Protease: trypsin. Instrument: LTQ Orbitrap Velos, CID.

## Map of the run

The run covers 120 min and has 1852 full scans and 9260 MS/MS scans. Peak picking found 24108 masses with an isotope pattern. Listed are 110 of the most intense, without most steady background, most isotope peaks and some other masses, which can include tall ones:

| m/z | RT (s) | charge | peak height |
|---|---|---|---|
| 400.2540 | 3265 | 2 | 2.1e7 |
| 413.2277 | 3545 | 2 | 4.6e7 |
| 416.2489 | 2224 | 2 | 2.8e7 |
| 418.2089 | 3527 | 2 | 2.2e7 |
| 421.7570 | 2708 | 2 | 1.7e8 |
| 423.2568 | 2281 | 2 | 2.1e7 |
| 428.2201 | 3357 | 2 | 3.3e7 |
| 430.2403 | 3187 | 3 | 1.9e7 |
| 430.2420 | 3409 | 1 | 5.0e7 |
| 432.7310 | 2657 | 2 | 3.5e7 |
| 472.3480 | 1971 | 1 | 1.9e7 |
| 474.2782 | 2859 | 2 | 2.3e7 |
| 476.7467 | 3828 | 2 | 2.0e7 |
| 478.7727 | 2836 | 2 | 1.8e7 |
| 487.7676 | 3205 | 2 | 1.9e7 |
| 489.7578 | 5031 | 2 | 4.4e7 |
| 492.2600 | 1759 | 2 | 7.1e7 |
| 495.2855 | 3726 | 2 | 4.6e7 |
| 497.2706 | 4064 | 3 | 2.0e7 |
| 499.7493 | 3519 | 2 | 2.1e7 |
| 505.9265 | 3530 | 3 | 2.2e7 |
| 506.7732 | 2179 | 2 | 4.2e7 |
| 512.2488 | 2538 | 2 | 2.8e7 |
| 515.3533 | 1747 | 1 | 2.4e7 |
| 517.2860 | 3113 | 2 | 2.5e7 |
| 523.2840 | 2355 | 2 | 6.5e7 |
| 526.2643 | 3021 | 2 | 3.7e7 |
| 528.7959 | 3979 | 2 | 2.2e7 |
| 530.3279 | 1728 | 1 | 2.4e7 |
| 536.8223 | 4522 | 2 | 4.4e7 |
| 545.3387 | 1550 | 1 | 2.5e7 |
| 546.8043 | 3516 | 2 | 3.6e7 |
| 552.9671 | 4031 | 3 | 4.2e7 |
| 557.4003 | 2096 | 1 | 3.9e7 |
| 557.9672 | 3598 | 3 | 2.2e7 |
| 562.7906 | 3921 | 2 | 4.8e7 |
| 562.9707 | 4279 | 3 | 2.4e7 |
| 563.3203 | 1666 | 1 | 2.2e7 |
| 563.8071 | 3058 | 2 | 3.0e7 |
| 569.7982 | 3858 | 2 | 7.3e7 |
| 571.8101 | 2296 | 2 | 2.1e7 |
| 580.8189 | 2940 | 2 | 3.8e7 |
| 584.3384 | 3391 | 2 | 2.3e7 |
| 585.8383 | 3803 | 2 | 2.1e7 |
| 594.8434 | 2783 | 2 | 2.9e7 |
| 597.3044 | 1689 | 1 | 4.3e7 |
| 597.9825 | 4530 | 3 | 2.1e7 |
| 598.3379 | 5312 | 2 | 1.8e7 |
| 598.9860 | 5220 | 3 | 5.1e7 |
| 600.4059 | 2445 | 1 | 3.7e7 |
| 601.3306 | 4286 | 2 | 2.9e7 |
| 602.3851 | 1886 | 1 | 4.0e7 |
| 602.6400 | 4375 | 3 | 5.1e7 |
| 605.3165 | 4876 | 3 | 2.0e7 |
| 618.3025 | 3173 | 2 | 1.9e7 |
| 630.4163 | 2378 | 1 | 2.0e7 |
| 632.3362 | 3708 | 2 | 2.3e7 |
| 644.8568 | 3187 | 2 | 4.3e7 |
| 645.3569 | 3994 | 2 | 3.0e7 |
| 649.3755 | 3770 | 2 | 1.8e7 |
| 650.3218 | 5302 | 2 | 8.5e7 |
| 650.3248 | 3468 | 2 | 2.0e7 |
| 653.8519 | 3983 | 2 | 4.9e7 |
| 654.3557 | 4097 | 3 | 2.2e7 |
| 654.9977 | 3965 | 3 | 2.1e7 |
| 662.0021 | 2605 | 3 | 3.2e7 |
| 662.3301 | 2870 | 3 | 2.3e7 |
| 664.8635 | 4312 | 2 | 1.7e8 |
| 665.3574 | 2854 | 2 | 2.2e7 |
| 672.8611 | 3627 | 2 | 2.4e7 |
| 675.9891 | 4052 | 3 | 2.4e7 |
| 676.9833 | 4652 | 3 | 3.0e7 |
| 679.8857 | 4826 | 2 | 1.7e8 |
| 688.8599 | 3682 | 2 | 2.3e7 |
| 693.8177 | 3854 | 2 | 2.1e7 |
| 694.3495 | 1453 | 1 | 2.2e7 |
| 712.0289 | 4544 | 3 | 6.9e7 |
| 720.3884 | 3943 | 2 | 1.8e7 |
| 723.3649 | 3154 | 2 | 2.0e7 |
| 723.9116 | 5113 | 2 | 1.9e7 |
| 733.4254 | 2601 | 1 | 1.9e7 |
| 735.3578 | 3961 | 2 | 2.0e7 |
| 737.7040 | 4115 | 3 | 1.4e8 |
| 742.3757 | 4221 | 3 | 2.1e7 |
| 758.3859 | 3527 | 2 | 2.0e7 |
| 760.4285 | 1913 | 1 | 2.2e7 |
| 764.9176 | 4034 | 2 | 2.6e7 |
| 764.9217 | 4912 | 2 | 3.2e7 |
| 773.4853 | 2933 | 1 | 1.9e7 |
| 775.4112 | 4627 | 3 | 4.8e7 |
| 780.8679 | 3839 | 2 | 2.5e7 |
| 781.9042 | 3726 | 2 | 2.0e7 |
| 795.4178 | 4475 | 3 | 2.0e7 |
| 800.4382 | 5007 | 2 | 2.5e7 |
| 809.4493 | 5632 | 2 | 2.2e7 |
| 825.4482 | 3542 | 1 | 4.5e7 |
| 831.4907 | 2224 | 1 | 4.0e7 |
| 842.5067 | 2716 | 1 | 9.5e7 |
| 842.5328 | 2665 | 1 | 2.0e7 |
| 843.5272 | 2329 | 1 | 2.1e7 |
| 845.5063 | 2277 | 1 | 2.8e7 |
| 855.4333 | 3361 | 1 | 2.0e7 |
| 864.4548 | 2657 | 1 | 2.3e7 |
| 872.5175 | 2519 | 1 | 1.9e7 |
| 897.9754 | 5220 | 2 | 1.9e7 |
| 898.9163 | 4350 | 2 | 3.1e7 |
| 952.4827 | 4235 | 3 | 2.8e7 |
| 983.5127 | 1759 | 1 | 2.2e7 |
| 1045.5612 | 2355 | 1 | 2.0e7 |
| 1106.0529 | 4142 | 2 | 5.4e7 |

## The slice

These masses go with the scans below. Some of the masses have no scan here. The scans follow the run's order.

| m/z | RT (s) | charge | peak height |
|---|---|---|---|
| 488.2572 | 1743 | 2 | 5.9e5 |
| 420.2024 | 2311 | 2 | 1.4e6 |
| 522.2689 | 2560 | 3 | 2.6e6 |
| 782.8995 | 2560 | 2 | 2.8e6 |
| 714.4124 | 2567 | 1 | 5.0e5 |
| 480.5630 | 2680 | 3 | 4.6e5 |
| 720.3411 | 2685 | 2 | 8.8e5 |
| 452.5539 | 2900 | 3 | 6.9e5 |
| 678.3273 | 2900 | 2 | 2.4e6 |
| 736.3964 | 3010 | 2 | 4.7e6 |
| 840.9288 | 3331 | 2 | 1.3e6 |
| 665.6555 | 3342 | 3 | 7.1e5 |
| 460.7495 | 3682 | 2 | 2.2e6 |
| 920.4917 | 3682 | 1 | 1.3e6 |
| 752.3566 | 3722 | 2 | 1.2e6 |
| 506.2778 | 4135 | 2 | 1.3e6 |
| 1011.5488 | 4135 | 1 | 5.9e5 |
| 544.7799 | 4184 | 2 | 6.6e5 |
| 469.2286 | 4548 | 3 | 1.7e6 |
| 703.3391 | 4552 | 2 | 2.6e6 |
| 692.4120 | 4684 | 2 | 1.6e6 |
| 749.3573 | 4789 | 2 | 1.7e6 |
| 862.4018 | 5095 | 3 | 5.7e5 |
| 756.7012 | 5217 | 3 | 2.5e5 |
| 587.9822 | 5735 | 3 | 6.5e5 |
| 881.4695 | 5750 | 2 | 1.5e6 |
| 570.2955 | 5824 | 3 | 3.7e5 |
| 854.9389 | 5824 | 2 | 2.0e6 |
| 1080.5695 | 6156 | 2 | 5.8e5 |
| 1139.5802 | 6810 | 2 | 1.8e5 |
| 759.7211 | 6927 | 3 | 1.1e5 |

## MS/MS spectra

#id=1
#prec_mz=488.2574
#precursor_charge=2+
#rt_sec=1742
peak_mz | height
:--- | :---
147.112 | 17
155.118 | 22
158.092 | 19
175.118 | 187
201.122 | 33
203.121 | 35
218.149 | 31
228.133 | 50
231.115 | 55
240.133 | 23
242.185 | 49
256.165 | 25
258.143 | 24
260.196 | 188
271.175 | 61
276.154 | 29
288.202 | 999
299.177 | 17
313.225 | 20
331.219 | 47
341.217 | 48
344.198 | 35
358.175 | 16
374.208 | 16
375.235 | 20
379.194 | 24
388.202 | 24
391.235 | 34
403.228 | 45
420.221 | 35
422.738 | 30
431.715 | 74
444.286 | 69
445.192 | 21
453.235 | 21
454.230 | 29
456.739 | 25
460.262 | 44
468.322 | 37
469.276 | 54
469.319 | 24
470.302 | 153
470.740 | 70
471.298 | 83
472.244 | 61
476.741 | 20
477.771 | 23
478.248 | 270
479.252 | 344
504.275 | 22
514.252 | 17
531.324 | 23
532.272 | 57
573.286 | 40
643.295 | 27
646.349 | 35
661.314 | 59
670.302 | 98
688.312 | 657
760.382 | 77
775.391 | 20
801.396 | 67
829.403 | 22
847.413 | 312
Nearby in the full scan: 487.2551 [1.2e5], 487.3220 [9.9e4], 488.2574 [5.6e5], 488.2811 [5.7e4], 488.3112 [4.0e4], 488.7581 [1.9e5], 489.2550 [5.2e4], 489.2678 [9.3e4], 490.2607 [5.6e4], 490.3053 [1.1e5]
Peptide: LSEDKDLR
Certainty: 98%
Peak assignments: {"158.09": "y1-NH3", "175.12": "y1", "201.12": "b2", "271.18": "y2-NH3", "288.20": "y2", "379.19": "y6-H2O++", "388.20": "y6++", "403.23": "y3", "431.72": "y7++", "445.19": "b4", "479.25": "p-H2O++", "531.32": "y4", "573.29": "b5", "646.35": "y5", "670.30": "b6-H2O", "688.31": "b6", "775.39": "y6", "801.40": "b7"}

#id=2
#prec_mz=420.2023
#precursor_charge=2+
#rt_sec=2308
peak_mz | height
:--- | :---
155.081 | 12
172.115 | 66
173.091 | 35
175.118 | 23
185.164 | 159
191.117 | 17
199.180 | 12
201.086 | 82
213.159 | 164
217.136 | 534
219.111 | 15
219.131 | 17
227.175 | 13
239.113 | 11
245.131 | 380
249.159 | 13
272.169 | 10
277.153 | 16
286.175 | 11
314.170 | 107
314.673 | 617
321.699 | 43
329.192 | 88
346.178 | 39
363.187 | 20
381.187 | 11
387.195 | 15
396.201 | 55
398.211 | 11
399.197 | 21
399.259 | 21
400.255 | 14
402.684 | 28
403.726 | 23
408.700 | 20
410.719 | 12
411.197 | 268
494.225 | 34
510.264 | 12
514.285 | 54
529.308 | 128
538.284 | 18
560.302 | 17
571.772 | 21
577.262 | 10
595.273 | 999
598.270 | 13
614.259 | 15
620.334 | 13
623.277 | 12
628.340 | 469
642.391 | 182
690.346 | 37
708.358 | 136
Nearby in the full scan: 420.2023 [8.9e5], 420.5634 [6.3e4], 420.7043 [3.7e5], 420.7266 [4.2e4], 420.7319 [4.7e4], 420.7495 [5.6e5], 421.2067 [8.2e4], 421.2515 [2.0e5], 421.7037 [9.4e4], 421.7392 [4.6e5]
Peptide: MITMSEK
Certainty: 45%
Peak assignments: {"217.14": "a2", "245.13": "b2", "346.18": "b3", "363.19": "y3", "411.20": "p-H2O++", "494.23": "y4", "577.26": "y5-H2O", "595.27": "y5", "690.35": "y6-H2O", "708.36": "y6"}

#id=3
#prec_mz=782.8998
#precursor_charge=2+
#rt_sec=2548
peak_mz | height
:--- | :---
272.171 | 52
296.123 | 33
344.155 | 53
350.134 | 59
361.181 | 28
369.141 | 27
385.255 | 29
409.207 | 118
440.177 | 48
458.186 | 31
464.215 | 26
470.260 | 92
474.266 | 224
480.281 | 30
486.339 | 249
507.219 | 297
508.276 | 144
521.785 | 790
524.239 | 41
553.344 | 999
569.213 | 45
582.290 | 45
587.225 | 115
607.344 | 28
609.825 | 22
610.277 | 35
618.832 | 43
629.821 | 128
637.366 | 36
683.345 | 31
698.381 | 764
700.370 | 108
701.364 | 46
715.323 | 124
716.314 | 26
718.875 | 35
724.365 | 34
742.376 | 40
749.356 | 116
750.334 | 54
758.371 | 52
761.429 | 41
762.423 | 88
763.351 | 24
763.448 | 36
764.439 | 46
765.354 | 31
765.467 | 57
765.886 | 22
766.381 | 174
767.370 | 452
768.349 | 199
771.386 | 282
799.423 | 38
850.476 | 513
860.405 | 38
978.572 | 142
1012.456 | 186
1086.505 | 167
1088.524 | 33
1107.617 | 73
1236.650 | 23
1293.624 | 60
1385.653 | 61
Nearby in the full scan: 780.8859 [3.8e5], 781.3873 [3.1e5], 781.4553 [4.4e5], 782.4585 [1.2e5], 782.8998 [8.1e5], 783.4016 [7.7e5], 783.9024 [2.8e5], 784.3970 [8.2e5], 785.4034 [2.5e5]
Peptide: GAAEEEKAPEPALPR
Certainty: 99%
Peak assignments: {"272.17": "y2", "385.26": "y3", "440.18": "b5-H2O", "458.19": "b5", "508.28": "internal PEPAL", "553.34": "y5", "569.21": "b6-H2O", "587.23": "b6", "609.83": "y11-H2O++", "618.83": "y11++", "715.32": "b7", "718.88": "y13++", "761.43": "y7-H2O", "768.35": "b8-H2O", "850.48": "y8", "978.57": "y9", "1012.46": "b10", "1107.62": "y10", "1236.65": "y11", "1293.62": "b13"}

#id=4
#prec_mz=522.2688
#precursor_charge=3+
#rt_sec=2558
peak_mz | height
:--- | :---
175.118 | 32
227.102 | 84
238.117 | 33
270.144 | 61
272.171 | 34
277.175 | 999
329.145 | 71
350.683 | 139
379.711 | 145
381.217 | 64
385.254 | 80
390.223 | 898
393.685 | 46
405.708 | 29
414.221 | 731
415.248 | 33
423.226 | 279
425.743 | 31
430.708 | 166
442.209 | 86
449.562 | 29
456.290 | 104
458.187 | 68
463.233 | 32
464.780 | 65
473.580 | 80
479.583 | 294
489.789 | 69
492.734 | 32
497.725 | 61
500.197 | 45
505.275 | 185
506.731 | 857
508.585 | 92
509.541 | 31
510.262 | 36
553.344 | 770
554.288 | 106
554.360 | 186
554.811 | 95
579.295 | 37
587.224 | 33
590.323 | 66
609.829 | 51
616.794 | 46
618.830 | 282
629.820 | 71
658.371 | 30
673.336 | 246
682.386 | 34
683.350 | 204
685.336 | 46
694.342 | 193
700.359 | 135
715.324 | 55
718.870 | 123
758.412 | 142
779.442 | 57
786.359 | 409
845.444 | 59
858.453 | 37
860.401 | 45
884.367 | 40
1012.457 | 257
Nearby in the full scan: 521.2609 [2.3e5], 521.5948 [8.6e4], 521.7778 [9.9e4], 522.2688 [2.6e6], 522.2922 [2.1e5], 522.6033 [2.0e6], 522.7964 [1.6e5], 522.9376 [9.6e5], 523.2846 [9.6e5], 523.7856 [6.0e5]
The same neutral mass as scan 3, at another charge and at about the same time. The peaks in common include that scan's b6, b7, b10, y2, y3, y5, y11++ and y13++.
Peptide: GAAEEEKAPEPALPR
Certainty: 99%
Peak assignments: {"175.12": "y1", "227.10": "internal PE", "272.17": "y2", "277.18": "y5++", "329.15": "b4", "381.22": "y7-H2O++", "385.25": "y3", "390.22": "y7++", "393.69": "b8++", "425.74": "y8++", "442.21": "b9++", "456.29": "y4", "458.19": "b5", "479.58": "y13+++", "489.79": "y9++", "497.73": "b10-H2O++", "506.73": "b10++", "553.34": "y5", "587.22": "b6", "609.83": "y11-H2O++", "618.83": "y11++", "682.39": "y6", "683.35": "y12++", "715.32": "b7", "718.87": "y13++", "779.44": "y7", "786.36": "b8", "1012.46": "b10"}

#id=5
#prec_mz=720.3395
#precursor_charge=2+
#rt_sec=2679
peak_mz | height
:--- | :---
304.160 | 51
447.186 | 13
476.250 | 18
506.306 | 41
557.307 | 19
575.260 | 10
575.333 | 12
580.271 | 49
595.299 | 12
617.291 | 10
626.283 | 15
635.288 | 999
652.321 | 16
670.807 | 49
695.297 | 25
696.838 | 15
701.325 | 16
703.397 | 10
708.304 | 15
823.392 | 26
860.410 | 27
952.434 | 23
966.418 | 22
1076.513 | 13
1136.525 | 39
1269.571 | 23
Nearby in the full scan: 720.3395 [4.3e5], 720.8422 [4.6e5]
Peptide: VAPGYEKDFEER
Certainty: 99%
Peak assignments: {"304.16": "y2", "447.19": "internal PGYE", "580.27": "y4", "617.29": "b6", "626.28": "y10-H2O++", "635.29": "y10++", "670.81": "y11++", "695.30": "y5", "823.39": "y6", "860.41": "b8", "952.43": "y7", "1136.53": "b10", "1269.57": "y10"}

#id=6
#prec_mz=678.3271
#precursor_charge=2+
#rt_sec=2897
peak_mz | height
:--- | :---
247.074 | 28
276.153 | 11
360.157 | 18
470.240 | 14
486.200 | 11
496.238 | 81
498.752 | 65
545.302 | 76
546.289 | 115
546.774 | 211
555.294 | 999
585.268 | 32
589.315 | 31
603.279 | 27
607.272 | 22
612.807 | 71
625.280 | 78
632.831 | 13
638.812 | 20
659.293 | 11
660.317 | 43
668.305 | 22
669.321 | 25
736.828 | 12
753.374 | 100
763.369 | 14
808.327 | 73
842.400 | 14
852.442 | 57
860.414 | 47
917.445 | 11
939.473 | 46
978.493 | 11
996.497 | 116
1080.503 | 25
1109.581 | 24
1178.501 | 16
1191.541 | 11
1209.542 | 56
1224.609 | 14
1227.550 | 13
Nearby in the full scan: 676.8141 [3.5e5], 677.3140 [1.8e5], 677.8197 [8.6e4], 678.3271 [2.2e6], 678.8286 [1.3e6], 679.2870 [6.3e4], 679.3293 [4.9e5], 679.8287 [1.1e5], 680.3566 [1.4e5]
Peptide: MDLGSVKEGYEK
Certainty: 99%
Peak assignments: {"247.07": "b2", "276.15": "y2", "360.16": "b3", "470.24": "y8++", "486.20": "b5-H2O", "496.24": "y4", "498.75": "y9++", "546.29": "y10-H2O++", "555.29": "y10++", "585.27": "b6-H2O", "603.28": "b6", "607.27": "y5-H2O", "612.81": "y11++", "625.28": "y5", "669.32": "p-H2O++", "753.37": "y6", "842.40": "b8-H2O", "852.44": "y7", "860.41": "b8", "917.45": "b9", "939.47": "y8", "978.49": "y9-H2O", "996.50": "y9", "1080.50": "b10", "1109.58": "y10", "1191.54": "b11-H2O", "1209.54": "b11", "1224.61": "y11"}

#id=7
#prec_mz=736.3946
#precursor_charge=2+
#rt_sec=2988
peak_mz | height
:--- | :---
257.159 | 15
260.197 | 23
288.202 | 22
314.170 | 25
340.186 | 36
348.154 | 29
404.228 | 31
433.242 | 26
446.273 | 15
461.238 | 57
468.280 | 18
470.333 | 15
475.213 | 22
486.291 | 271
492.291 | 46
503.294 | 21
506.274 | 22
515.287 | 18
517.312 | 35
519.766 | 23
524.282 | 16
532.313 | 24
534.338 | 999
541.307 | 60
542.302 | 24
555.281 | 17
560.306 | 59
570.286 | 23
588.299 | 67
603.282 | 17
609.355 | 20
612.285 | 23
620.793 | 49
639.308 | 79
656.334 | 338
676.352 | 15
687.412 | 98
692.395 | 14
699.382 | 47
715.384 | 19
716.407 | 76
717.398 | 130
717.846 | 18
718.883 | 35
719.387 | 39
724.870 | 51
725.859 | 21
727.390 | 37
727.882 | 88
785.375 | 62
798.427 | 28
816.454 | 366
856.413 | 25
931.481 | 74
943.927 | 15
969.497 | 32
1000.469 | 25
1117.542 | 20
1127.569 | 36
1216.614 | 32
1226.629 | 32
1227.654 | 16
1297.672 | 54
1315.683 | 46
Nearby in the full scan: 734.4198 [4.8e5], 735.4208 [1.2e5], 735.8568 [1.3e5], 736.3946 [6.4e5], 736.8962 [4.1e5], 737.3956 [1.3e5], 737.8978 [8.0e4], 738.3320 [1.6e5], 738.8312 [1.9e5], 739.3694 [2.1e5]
Peptide: RVVGQ(deam)DEAISAVAR
Certainty: 98%
Peak assignments: {"314.17": "internal EAI", "503.29": "y5", "519.77": "b10-H2O++", "524.28": "b5-NH3", "541.31": "b5", "555.28": "b11-H2O++", "639.31": "b6-NH3", "656.33": "b6", "687.41": "y7", "727.39": "p-H2O++", "727.88": "p-NH3++", "785.38": "b7", "816.45": "y8", "856.41": "b8", "931.48": "y9", "969.50": "b9", "1117.54": "y11", "1127.57": "b11", "1216.61": "y12", "1226.63": "b12", "1297.67": "b13", "1315.68": "y13"}

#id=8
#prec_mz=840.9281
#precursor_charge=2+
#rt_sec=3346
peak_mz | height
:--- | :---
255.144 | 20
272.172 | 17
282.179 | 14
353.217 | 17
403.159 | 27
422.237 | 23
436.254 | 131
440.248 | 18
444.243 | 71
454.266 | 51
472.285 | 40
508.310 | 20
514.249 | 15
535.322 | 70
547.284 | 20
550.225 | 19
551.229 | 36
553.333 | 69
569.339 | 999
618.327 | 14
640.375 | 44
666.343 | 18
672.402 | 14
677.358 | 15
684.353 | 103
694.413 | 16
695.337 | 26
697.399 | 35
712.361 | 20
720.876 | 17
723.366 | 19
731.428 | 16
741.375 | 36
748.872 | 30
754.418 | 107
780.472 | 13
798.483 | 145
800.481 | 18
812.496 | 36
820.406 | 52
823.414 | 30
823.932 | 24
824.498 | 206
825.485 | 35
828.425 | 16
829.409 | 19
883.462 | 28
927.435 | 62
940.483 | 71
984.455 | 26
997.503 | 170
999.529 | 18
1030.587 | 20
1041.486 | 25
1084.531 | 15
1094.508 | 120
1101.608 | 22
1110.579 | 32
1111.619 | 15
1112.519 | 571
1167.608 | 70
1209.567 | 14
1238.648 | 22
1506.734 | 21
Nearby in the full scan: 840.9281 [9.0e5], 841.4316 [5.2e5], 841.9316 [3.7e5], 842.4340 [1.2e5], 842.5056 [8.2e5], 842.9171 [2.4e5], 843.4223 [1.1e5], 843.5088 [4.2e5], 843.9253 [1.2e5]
Peptide: LAEEAGLGGEGGAPPSLR
Certainty: 99%
Peak assignments: {"472.29": "y4", "514.25": "b5", "547.28": "y12-NH3++", "569.34": "y5", "640.38": "y6", "666.34": "b7-H2O", "684.35": "b7", "697.40": "y7", "723.37": "b8-H2O", "741.38": "b8", "748.87": "y16++", "754.42": "y8", "883.46": "y9", "927.44": "b10", "940.48": "y10", "984.46": "b11", "997.50": "y11", "1041.49": "b12", "1084.53": "a13", "1094.51": "b13-H2O", "1110.58": "y12", "1112.52": "b13", "1167.61": "y13", "1209.57": "b14", "1238.65": "y14", "1506.73": "b17"}

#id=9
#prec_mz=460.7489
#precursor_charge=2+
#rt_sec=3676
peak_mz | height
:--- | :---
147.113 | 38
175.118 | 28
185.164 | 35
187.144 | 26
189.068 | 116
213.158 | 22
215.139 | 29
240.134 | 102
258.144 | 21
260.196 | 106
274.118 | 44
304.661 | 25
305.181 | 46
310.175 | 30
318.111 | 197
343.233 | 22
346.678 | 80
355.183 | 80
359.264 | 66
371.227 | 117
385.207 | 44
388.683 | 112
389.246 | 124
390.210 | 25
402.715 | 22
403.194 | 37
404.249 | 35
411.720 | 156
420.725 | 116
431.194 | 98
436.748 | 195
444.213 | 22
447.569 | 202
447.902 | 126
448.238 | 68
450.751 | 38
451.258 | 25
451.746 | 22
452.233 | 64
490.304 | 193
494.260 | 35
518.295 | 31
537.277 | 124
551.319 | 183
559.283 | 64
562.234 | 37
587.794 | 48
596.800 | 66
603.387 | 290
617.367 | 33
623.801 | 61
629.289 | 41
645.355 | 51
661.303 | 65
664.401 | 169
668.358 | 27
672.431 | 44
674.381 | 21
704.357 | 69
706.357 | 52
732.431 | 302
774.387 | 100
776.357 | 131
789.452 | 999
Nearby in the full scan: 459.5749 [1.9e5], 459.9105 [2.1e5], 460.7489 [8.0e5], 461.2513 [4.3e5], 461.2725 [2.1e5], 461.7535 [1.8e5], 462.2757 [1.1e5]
Peptide: MGEIMVLK
Certainty: 99%
Peak assignments: {"147.11": "y1", "185.16": "internal VL-CO", "189.07": "b2", "213.16": "internal VL", "260.20": "y2", "318.11": "b3", "359.26": "y3", "431.19": "b4", "451.75": "p-H2O++", "452.23": "p-NH3++", "490.30": "y4", "562.23": "b5", "603.39": "y5", "661.30": "b6", "732.43": "y6", "774.39": "b7", "789.45": "y7"}

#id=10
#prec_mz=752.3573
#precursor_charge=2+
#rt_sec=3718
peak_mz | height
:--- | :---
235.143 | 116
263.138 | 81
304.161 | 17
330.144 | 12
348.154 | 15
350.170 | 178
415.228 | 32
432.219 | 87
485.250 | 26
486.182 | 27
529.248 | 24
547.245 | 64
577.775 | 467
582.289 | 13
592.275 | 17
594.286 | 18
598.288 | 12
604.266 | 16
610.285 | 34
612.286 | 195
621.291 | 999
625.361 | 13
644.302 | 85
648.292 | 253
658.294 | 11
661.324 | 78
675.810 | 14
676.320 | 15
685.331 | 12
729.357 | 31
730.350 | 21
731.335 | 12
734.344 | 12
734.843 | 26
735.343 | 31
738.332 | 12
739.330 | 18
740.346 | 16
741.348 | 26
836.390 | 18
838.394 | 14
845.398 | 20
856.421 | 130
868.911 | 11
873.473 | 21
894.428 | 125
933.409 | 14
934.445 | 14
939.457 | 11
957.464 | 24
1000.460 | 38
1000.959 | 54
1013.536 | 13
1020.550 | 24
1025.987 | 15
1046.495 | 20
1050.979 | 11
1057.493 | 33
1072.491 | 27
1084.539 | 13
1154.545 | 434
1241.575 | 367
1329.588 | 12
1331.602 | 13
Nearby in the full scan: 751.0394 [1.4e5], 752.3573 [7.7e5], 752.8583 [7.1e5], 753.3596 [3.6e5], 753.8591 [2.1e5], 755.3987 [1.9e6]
Peptide: YVSPYFVTDQER
Certainty: 99%
Peak assignments: {"235.14": "a2", "263.14": "b2", "304.16": "y2", "330.14": "internal SPY-H2O", "348.15": "internal SPY", "350.17": "b3", "432.22": "y3", "529.25": "y8++", "547.25": "y4", "577.78": "y9++", "582.29": "a5", "592.28": "b5-H2O", "610.29": "b5", "612.29": "y10-H2O++", "621.29": "y10++", "648.29": "y5", "856.42": "b7", "894.43": "y7", "939.46": "b8-H2O", "957.46": "b8", "1057.49": "y8", "1072.49": "b9", "1154.55": "y9", "1241.58": "y10", "1329.59": "b11"}

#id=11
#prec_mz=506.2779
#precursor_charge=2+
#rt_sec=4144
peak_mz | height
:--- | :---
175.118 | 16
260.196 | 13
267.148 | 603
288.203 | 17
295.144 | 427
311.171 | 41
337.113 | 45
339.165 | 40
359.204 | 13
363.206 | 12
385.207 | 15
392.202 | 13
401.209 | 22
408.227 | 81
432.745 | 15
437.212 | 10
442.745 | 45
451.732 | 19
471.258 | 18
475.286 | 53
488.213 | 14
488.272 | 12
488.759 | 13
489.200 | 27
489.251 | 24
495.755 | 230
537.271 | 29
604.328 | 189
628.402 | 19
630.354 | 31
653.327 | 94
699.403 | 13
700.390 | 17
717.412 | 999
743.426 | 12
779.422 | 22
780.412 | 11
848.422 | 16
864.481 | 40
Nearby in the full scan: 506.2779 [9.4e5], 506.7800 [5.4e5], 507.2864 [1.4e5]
Peptide: FFLENTLK
Certainty: 99%
Peak assignments: {"260.20": "y2", "267.15": "a2", "295.14": "b2", "408.23": "b3", "432.75": "y7++", "475.29": "y4", "537.27": "b4", "604.33": "y5", "699.40": "y6-H2O", "700.39": "y6-NH3", "717.41": "y6", "848.42": "b7-NH3", "864.48": "y7"}

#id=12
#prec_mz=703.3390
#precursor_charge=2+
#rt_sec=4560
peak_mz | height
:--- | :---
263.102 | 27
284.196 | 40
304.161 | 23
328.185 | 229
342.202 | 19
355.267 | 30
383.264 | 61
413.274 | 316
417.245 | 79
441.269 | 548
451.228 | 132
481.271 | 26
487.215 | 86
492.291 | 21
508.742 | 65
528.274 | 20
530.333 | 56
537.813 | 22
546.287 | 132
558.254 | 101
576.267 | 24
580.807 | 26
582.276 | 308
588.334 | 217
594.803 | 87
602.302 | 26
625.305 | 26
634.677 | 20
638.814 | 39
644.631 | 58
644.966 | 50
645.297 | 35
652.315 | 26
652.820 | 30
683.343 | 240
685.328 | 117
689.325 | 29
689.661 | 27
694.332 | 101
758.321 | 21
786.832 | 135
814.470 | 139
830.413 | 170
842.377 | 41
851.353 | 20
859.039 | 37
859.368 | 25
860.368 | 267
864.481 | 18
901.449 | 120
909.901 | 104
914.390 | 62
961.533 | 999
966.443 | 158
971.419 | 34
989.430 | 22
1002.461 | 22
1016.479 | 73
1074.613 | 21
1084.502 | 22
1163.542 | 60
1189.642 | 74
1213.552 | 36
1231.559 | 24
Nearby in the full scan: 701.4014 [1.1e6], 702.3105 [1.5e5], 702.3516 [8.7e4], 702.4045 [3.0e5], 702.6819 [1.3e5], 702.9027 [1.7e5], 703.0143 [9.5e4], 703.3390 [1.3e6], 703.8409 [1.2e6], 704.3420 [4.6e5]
Peptide: EIFN(deam)AFHELER
Certainty: 99%
Peak assignments: {"304.16": "y2", "417.25": "y3", "451.23": "y7++", "487.22": "b4-H2O", "508.74": "y8++", "528.27": "y4-H2O", "546.29": "y4", "558.25": "b5-H2O", "576.27": "b5", "582.28": "y9++", "638.81": "y10++", "683.34": "y5", "694.33": "p-H2O++", "830.41": "y6", "842.38": "b7-H2O", "901.45": "y7", "971.42": "b8-H2O", "989.43": "b8", "1016.48": "y8", "1084.50": "b9-H2O", "1163.54": "y9", "1213.55": "b10-H2O", "1231.56": "b10"}

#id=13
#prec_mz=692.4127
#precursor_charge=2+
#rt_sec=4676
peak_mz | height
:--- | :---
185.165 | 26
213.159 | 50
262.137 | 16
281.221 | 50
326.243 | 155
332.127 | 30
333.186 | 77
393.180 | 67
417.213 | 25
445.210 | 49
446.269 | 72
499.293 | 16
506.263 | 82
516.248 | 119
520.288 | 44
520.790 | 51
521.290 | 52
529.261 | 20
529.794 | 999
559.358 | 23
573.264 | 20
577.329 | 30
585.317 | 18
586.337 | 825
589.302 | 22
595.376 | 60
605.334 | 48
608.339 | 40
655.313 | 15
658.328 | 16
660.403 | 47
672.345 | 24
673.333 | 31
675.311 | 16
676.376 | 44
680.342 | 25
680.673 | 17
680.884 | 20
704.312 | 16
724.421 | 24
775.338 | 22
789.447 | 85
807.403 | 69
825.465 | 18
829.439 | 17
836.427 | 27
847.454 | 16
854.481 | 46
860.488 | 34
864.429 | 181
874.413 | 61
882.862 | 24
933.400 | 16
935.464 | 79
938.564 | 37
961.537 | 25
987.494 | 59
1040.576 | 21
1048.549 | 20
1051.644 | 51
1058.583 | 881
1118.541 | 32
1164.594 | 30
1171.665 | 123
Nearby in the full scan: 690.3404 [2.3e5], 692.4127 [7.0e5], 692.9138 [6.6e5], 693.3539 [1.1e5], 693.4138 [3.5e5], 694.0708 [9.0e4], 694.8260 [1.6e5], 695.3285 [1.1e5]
Peptide: LVLPTAETIISAR
Certainty: 99%
Peak assignments: {"185.17": "a2", "213.16": "b2", "326.24": "b3", "333.19": "y3", "446.27": "y4", "520.79": "y10-H2O++", "521.29": "y10-NH3++", "529.79": "y10++", "559.36": "y5", "577.33": "y11-H2O++", "586.34": "y11++", "595.38": "b6", "660.40": "y6", "724.42": "b7", "789.45": "y7", "825.47": "b8", "860.49": "y8", "938.56": "b9", "961.54": "y9", "1040.58": "y10-H2O", "1051.64": "b10", "1058.58": "y10", "1171.67": "y11"}

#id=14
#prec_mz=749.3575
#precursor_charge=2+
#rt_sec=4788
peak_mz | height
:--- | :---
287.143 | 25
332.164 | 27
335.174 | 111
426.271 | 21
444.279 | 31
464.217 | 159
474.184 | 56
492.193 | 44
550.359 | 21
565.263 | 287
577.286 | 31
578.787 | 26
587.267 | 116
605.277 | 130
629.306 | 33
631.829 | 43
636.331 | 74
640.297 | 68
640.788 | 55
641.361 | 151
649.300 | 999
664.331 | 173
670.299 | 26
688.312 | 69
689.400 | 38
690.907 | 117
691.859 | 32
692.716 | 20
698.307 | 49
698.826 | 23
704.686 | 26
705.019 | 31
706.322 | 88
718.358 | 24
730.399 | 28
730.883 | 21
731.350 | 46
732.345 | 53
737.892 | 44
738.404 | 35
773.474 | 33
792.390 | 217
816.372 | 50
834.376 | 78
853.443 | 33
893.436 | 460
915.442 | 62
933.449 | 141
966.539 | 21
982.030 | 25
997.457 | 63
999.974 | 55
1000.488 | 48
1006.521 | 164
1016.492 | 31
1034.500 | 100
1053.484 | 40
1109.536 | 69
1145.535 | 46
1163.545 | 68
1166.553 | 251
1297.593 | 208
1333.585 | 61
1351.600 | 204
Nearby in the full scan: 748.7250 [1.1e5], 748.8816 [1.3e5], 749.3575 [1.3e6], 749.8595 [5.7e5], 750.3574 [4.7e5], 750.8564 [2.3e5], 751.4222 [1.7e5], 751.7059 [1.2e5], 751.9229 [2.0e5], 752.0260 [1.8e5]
Peptide: TVMGCITQVTEGMK
Certainty: 99%
Peak assignments: {"332.16": "b3", "335.17": "y3", "464.22": "y4", "474.18": "b5-H2O", "492.19": "b5", "565.26": "y5", "577.29": "a6", "587.27": "b6-H2O", "605.28": "b6", "640.30": "y12-H2O++", "640.79": "y12-NH3++", "649.30": "y12++", "664.33": "y6", "688.31": "b7-H2O", "706.32": "b7", "792.39": "y7", "816.37": "b8-H2O", "834.38": "b8", "893.44": "y8", "915.44": "b9-H2O", "933.45": "b9", "1006.52": "y9", "1016.49": "b10-H2O", "1034.50": "b10", "1109.54": "y10", "1145.54": "b11-H2O", "1163.55": "b11", "1166.55": "y11", "1297.59": "y12", "1333.59": "b13-H2O", "1351.60": "b13"}

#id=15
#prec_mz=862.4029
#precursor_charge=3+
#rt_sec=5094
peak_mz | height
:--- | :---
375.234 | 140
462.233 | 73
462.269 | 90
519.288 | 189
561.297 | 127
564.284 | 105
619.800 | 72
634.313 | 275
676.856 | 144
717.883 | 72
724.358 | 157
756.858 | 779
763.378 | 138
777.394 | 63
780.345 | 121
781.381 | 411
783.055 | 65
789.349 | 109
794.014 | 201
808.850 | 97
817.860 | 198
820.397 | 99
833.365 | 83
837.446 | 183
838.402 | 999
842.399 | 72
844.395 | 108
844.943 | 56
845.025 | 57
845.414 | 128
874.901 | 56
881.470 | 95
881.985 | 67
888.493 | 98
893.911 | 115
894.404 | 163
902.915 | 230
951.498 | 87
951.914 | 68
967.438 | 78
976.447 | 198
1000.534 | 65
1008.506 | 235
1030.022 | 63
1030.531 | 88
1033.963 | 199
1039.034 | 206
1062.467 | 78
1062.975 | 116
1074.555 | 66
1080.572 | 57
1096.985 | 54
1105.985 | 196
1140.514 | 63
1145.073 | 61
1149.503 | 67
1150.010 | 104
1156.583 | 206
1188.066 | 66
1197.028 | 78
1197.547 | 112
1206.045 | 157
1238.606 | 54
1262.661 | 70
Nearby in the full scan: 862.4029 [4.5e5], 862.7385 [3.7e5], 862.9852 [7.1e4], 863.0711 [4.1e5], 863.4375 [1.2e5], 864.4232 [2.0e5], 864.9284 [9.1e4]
Peptide: STSTHELSEDLFTEGLGFDGSSIR
Certainty: 90%
Peak assignments: {"375.23": "y3", "462.27": "y4", "519.29": "y5", "619.80": "y12++", "634.31": "y6", "763.38": "y7-H2O", "780.35": "b14-H2O++", "781.38": "y7", "789.35": "b14++", "808.85": "b15-H2O++", "817.86": "b15++", "820.40": "y8-H2O", "838.40": "y8", "893.91": "b17-H2O++", "902.92": "b17++", "967.44": "b18-H2O++", "976.45": "b18++", "1008.51": "y10", "1033.96": "b19++", "1062.47": "b20++", "1062.98": "b20++ isotope", "1096.99": "b21-H2O++", "1105.99": "b21++", "1149.50": "b22++", "1150.01": "b22++ isotope", "1206.05": "b23++", "1238.61": "y12"}

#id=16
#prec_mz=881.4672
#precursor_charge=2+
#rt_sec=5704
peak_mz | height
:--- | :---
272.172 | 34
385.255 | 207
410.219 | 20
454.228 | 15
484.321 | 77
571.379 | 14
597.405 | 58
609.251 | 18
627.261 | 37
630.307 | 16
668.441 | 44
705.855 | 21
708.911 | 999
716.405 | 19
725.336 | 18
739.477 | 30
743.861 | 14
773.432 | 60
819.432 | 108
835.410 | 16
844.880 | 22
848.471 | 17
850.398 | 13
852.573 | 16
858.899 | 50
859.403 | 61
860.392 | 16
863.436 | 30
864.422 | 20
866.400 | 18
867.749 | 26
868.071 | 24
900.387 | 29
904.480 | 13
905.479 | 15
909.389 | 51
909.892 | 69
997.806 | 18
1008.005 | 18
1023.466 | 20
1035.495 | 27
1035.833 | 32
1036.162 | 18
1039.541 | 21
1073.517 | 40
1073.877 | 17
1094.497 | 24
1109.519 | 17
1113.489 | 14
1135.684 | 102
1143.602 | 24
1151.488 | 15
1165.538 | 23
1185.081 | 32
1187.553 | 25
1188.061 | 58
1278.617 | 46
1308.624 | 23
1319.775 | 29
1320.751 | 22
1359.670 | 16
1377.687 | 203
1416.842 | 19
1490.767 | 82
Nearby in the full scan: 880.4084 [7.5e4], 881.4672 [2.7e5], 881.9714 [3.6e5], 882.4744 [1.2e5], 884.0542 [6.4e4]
Peptide: SEEPPSPADLAALVLPR
Certainty: 99%
Peak assignments: {"272.17": "y2", "385.26": "y3", "484.32": "y4", "597.41": "y5", "609.25": "b6-H2O", "627.26": "b6", "668.44": "y6", "708.91": "y14++", "739.48": "y7", "773.43": "y15++", "852.57": "y8", "1023.47": "b10", "1094.50": "b11", "1135.68": "y11", "1165.54": "b12", "1278.62": "b13", "1319.78": "y13", "1359.67": "b14-H2O", "1377.69": "b14", "1416.84": "y14", "1490.77": "b15"}

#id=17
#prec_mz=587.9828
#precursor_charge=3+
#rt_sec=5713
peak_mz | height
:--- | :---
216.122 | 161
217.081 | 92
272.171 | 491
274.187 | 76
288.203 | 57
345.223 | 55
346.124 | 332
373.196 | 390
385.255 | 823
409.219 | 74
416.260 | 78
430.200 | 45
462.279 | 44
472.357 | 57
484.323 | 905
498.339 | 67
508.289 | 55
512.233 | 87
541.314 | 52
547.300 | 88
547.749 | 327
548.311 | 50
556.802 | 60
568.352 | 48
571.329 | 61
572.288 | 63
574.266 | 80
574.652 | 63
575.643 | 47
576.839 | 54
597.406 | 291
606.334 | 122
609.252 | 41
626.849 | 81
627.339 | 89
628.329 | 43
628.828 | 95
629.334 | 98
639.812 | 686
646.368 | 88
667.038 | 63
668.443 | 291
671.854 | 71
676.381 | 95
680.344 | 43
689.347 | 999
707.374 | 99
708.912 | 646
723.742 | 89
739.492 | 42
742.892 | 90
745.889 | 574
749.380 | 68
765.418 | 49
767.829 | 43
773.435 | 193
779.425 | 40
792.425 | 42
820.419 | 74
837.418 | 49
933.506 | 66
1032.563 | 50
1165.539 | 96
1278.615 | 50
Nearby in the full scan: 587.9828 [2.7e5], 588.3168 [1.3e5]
The same neutral mass as scan 16, in a different charge state and at about the same time. Recurring here: scan 16's b13, y2, y3, y4, y5, y6, y14++ and y15++.
Peptide: SEEPPSPADLAALVLPR
Certainty: 99%
Peak assignments: {"217.08": "b2", "272.17": "y2", "346.12": "b3", "385.26": "y3", "484.32": "y4", "597.41": "y5", "609.25": "b6-H2O", "668.44": "y6", "708.91": "y14++", "773.44": "y15++", "1165.54": "b12", "1278.62": "b13"}

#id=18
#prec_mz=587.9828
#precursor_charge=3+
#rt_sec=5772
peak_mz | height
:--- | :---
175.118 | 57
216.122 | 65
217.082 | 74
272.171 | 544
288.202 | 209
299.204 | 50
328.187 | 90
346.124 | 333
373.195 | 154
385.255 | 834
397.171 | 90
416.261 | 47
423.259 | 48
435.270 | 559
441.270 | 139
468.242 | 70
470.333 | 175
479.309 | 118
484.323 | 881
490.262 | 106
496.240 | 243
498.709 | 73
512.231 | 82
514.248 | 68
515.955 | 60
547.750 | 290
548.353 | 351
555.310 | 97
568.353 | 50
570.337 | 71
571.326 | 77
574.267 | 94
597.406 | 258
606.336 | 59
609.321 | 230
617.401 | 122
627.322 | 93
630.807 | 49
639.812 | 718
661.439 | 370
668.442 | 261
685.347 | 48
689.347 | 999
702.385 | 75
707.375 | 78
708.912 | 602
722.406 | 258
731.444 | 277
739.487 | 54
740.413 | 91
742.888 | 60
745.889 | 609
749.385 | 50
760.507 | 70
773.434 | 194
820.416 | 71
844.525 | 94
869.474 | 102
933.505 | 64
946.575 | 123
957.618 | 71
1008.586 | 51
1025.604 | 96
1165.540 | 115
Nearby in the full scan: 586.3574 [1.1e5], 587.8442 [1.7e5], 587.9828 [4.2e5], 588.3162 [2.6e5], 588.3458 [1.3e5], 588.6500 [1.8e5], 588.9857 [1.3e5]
The same precursor as scan 17. Shared peaks include that scan's b12, y2, y3, y4, y5, y6, y14++ and y15++.
Peptide: SEEPPSPADLAALVLPR
Certainty: 99%
Peak assignments: {"175.12": "y1", "217.08": "b2", "272.17": "y2", "299.20": "y5++", "346.12": "b3", "385.26": "y3", "468.24": "internal PADLA", "484.32": "y4", "515.96": "y15+++", "597.41": "y5", "668.44": "y6", "708.91": "y14++", "739.49": "y7", "773.43": "y15++", "1165.54": "b12"}

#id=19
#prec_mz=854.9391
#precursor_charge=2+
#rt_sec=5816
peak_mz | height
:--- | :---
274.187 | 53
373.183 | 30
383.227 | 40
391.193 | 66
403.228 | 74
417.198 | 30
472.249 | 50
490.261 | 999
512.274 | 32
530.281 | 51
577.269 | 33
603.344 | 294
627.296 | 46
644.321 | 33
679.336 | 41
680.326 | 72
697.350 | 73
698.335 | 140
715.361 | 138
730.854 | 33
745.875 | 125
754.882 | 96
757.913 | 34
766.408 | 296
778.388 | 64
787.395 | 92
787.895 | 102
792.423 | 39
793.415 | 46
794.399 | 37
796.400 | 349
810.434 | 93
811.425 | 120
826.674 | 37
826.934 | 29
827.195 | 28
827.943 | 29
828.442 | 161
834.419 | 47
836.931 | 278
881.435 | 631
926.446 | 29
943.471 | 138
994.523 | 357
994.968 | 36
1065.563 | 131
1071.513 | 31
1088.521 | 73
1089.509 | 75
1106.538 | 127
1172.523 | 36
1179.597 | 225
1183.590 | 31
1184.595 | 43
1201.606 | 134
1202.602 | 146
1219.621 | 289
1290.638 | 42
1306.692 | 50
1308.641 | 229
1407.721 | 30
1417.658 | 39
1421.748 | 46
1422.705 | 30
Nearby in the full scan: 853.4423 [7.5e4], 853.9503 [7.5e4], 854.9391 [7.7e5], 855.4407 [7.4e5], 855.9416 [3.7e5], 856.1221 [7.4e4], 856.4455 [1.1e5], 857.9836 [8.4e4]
Peptide: ISTVQ(deam)NAIDYISERV
Certainty: 99%
Peak assignments: {"274.19": "y2", "373.18": "internal SER", "383.23": "b4-H2O", "403.23": "y3", "417.20": "internal STVQ(deam)", "472.25": "y4-H2O", "490.26": "y4", "512.27": "b5-H2O", "530.28": "b5", "603.34": "y5", "627.30": "b6-NH3", "644.32": "b6", "697.35": "b7-H2O", "698.34": "b7-NH3", "715.36": "b7", "745.88": "y13-H2O++", "754.88": "y13++", "766.41": "y6", "787.40": "b14-H2O++", "787.90": "b14-NH3++", "796.40": "b14++", "810.43": "b8-H2O", "811.43": "b8-NH3", "828.44": "b8", "881.44": "y7", "926.45": "b9-NH3", "943.47": "b9", "994.52": "y8", "1065.56": "y9", "1088.52": "b10-H2O", "1089.51": "b10-NH3", "1106.54": "b10", "1179.60": "y10", "1201.61": "b11-H2O", "1202.60": "b11-NH3", "1219.62": "b11", "1290.64": "y11-H2O", "1308.64": "y11", "1407.72": "y12"}

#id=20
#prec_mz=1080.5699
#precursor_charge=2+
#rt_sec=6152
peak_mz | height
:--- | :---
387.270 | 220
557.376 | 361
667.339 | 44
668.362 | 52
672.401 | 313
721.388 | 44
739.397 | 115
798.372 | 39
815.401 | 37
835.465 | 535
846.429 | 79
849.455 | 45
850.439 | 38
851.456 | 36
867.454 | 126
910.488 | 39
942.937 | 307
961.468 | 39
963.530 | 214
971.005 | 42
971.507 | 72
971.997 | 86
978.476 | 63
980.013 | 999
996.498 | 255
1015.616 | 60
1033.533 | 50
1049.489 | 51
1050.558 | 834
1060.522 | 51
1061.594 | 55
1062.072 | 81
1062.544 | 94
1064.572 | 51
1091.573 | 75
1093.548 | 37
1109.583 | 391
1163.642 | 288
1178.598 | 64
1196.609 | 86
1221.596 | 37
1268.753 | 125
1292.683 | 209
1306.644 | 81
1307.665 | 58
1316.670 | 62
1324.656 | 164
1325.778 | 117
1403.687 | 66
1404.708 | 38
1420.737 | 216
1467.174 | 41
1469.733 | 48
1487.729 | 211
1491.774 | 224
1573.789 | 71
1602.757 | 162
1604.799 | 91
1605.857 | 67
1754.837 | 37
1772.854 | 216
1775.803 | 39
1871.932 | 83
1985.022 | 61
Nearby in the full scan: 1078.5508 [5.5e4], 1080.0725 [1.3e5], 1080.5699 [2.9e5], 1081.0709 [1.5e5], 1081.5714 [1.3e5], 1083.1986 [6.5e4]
Peptide: not identified

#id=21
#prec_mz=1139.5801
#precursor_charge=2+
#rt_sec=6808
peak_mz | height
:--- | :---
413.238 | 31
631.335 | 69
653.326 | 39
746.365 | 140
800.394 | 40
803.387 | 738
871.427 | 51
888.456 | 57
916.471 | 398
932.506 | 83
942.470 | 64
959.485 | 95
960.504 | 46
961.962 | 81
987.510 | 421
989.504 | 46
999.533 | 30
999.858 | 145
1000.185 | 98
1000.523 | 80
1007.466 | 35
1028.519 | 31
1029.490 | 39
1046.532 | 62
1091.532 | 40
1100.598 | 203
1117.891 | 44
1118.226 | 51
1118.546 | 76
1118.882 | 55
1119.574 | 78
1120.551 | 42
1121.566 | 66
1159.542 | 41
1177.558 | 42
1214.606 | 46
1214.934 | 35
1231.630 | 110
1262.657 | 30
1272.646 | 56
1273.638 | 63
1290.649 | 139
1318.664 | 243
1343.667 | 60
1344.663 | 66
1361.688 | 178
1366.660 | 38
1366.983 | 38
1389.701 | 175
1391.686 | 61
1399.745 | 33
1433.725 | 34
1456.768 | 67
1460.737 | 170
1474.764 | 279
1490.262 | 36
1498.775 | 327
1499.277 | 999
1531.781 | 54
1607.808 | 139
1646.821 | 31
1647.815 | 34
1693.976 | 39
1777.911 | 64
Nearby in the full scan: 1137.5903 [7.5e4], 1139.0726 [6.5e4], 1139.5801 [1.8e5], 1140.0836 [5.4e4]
Peptide: SGAVNAGLFAASMLALGDDDLLR picked at isotope +1
Certainty: 99%
Peak assignments: {"631.34": "y5", "653.33": "b8-NH3", "746.37": "y6", "800.39": "b9-NH3", "803.39": "y7", "871.43": "b10-NH3", "888.46": "b10", "916.47": "y8", "942.47": "b11-NH3", "959.49": "b11", "987.51": "y9", "1028.52": "b12-H2O", "1029.49": "b12-NH3", "1046.53": "b12", "1100.60": "y10", "1159.54": "b13-H2O", "1177.56": "b13", "1214.61": "y11-NH3", "1231.63": "y11", "1262.66": "a14", "1272.65": "b14-H2O", "1273.64": "b14-H2O isotope", "1290.65": "b14", "1318.66": "y12", "1343.67": "b15-H2O", "1344.66": "b15-NH3", "1361.69": "b15", "1389.70": "y13", "1456.77": "b16-H2O", "1460.74": "y14", "1474.76": "b16", "1531.78": "b17", "1607.81": "y15", "1646.82": "b18", "1647.82": "b18 isotope", "1777.91": "y17"}

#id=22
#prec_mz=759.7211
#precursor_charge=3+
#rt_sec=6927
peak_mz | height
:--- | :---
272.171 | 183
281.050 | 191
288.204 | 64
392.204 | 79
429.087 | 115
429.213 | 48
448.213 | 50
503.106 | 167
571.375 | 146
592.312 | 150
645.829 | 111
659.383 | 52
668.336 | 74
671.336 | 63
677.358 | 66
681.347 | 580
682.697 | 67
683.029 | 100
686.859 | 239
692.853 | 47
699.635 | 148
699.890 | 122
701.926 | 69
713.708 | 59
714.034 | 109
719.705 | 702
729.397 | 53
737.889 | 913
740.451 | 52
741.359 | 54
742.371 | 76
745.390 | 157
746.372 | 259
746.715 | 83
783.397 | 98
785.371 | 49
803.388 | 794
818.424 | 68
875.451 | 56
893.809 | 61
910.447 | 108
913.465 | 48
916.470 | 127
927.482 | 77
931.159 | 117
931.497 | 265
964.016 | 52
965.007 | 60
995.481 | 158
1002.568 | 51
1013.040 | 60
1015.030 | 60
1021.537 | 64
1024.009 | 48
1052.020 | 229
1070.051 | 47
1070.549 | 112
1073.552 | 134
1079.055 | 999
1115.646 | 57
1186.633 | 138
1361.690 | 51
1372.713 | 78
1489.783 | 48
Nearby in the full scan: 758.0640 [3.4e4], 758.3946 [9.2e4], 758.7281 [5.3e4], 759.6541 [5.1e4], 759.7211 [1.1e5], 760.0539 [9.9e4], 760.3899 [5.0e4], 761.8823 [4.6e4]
Peptide: SGAVNAGLFAASMLALGDDDLLR
Certainty: 60%
Peak assignments: {"288.20": "y2", "429.21": "b5", "746.37": "y6", "785.37": "y7-H2O", "803.39": "y7", "916.47": "y8", "1361.69": "b15"}

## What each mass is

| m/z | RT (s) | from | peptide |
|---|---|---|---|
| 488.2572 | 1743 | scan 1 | LSEDKDLR |
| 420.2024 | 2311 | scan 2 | MITMSEK (only a guess) |
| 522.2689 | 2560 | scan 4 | GAAEEEKAPEPALPR |
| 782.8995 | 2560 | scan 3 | GAAEEEKAPEPALPR |
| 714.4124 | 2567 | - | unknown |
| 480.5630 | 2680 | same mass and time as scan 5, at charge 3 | VAPGYEKDFEER |
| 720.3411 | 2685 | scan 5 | VAPGYEKDFEER |
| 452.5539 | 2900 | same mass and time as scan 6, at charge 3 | MDLGSVKEGYEK |
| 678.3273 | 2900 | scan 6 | MDLGSVKEGYEK |
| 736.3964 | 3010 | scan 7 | RVVGQ(deam)DEAISAVAR |
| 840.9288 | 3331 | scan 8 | LAEEAGLGGEGGAPPSLR |
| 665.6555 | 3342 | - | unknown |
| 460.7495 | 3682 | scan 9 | MGEIMVLK |
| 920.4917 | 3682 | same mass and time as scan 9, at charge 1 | MGEIMVLK |
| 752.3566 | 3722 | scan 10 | YVSPYFVTDQER |
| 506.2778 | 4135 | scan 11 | FFLENTLK |
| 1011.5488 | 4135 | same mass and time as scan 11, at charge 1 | FFLENTLK |
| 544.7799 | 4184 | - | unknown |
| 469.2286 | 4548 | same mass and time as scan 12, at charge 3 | EIFN(deam)AFHELER |
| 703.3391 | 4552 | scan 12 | EIFN(deam)AFHELER |
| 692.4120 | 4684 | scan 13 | LVLPTAETIISAR |
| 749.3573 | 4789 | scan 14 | TVMGCITQVTEGMK |
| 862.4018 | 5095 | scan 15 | STSTHELSEDLFTEGLGFDGSSIR |
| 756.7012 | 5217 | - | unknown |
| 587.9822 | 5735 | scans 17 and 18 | SEEPPSPADLAALVLPR |
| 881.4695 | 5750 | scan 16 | SEEPPSPADLAALVLPR |
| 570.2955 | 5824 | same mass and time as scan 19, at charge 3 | ISTVQ(deam)NAIDYISERV |
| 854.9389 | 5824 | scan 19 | ISTVQ(deam)NAIDYISERV |
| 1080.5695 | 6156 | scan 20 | unknown |
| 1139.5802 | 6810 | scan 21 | SGAVNAGLFAASMLALGDDDLLR picked at isotope +1 |
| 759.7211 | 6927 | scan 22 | SGAVNAGLFAASMLALGDDDLLR (uncertain) |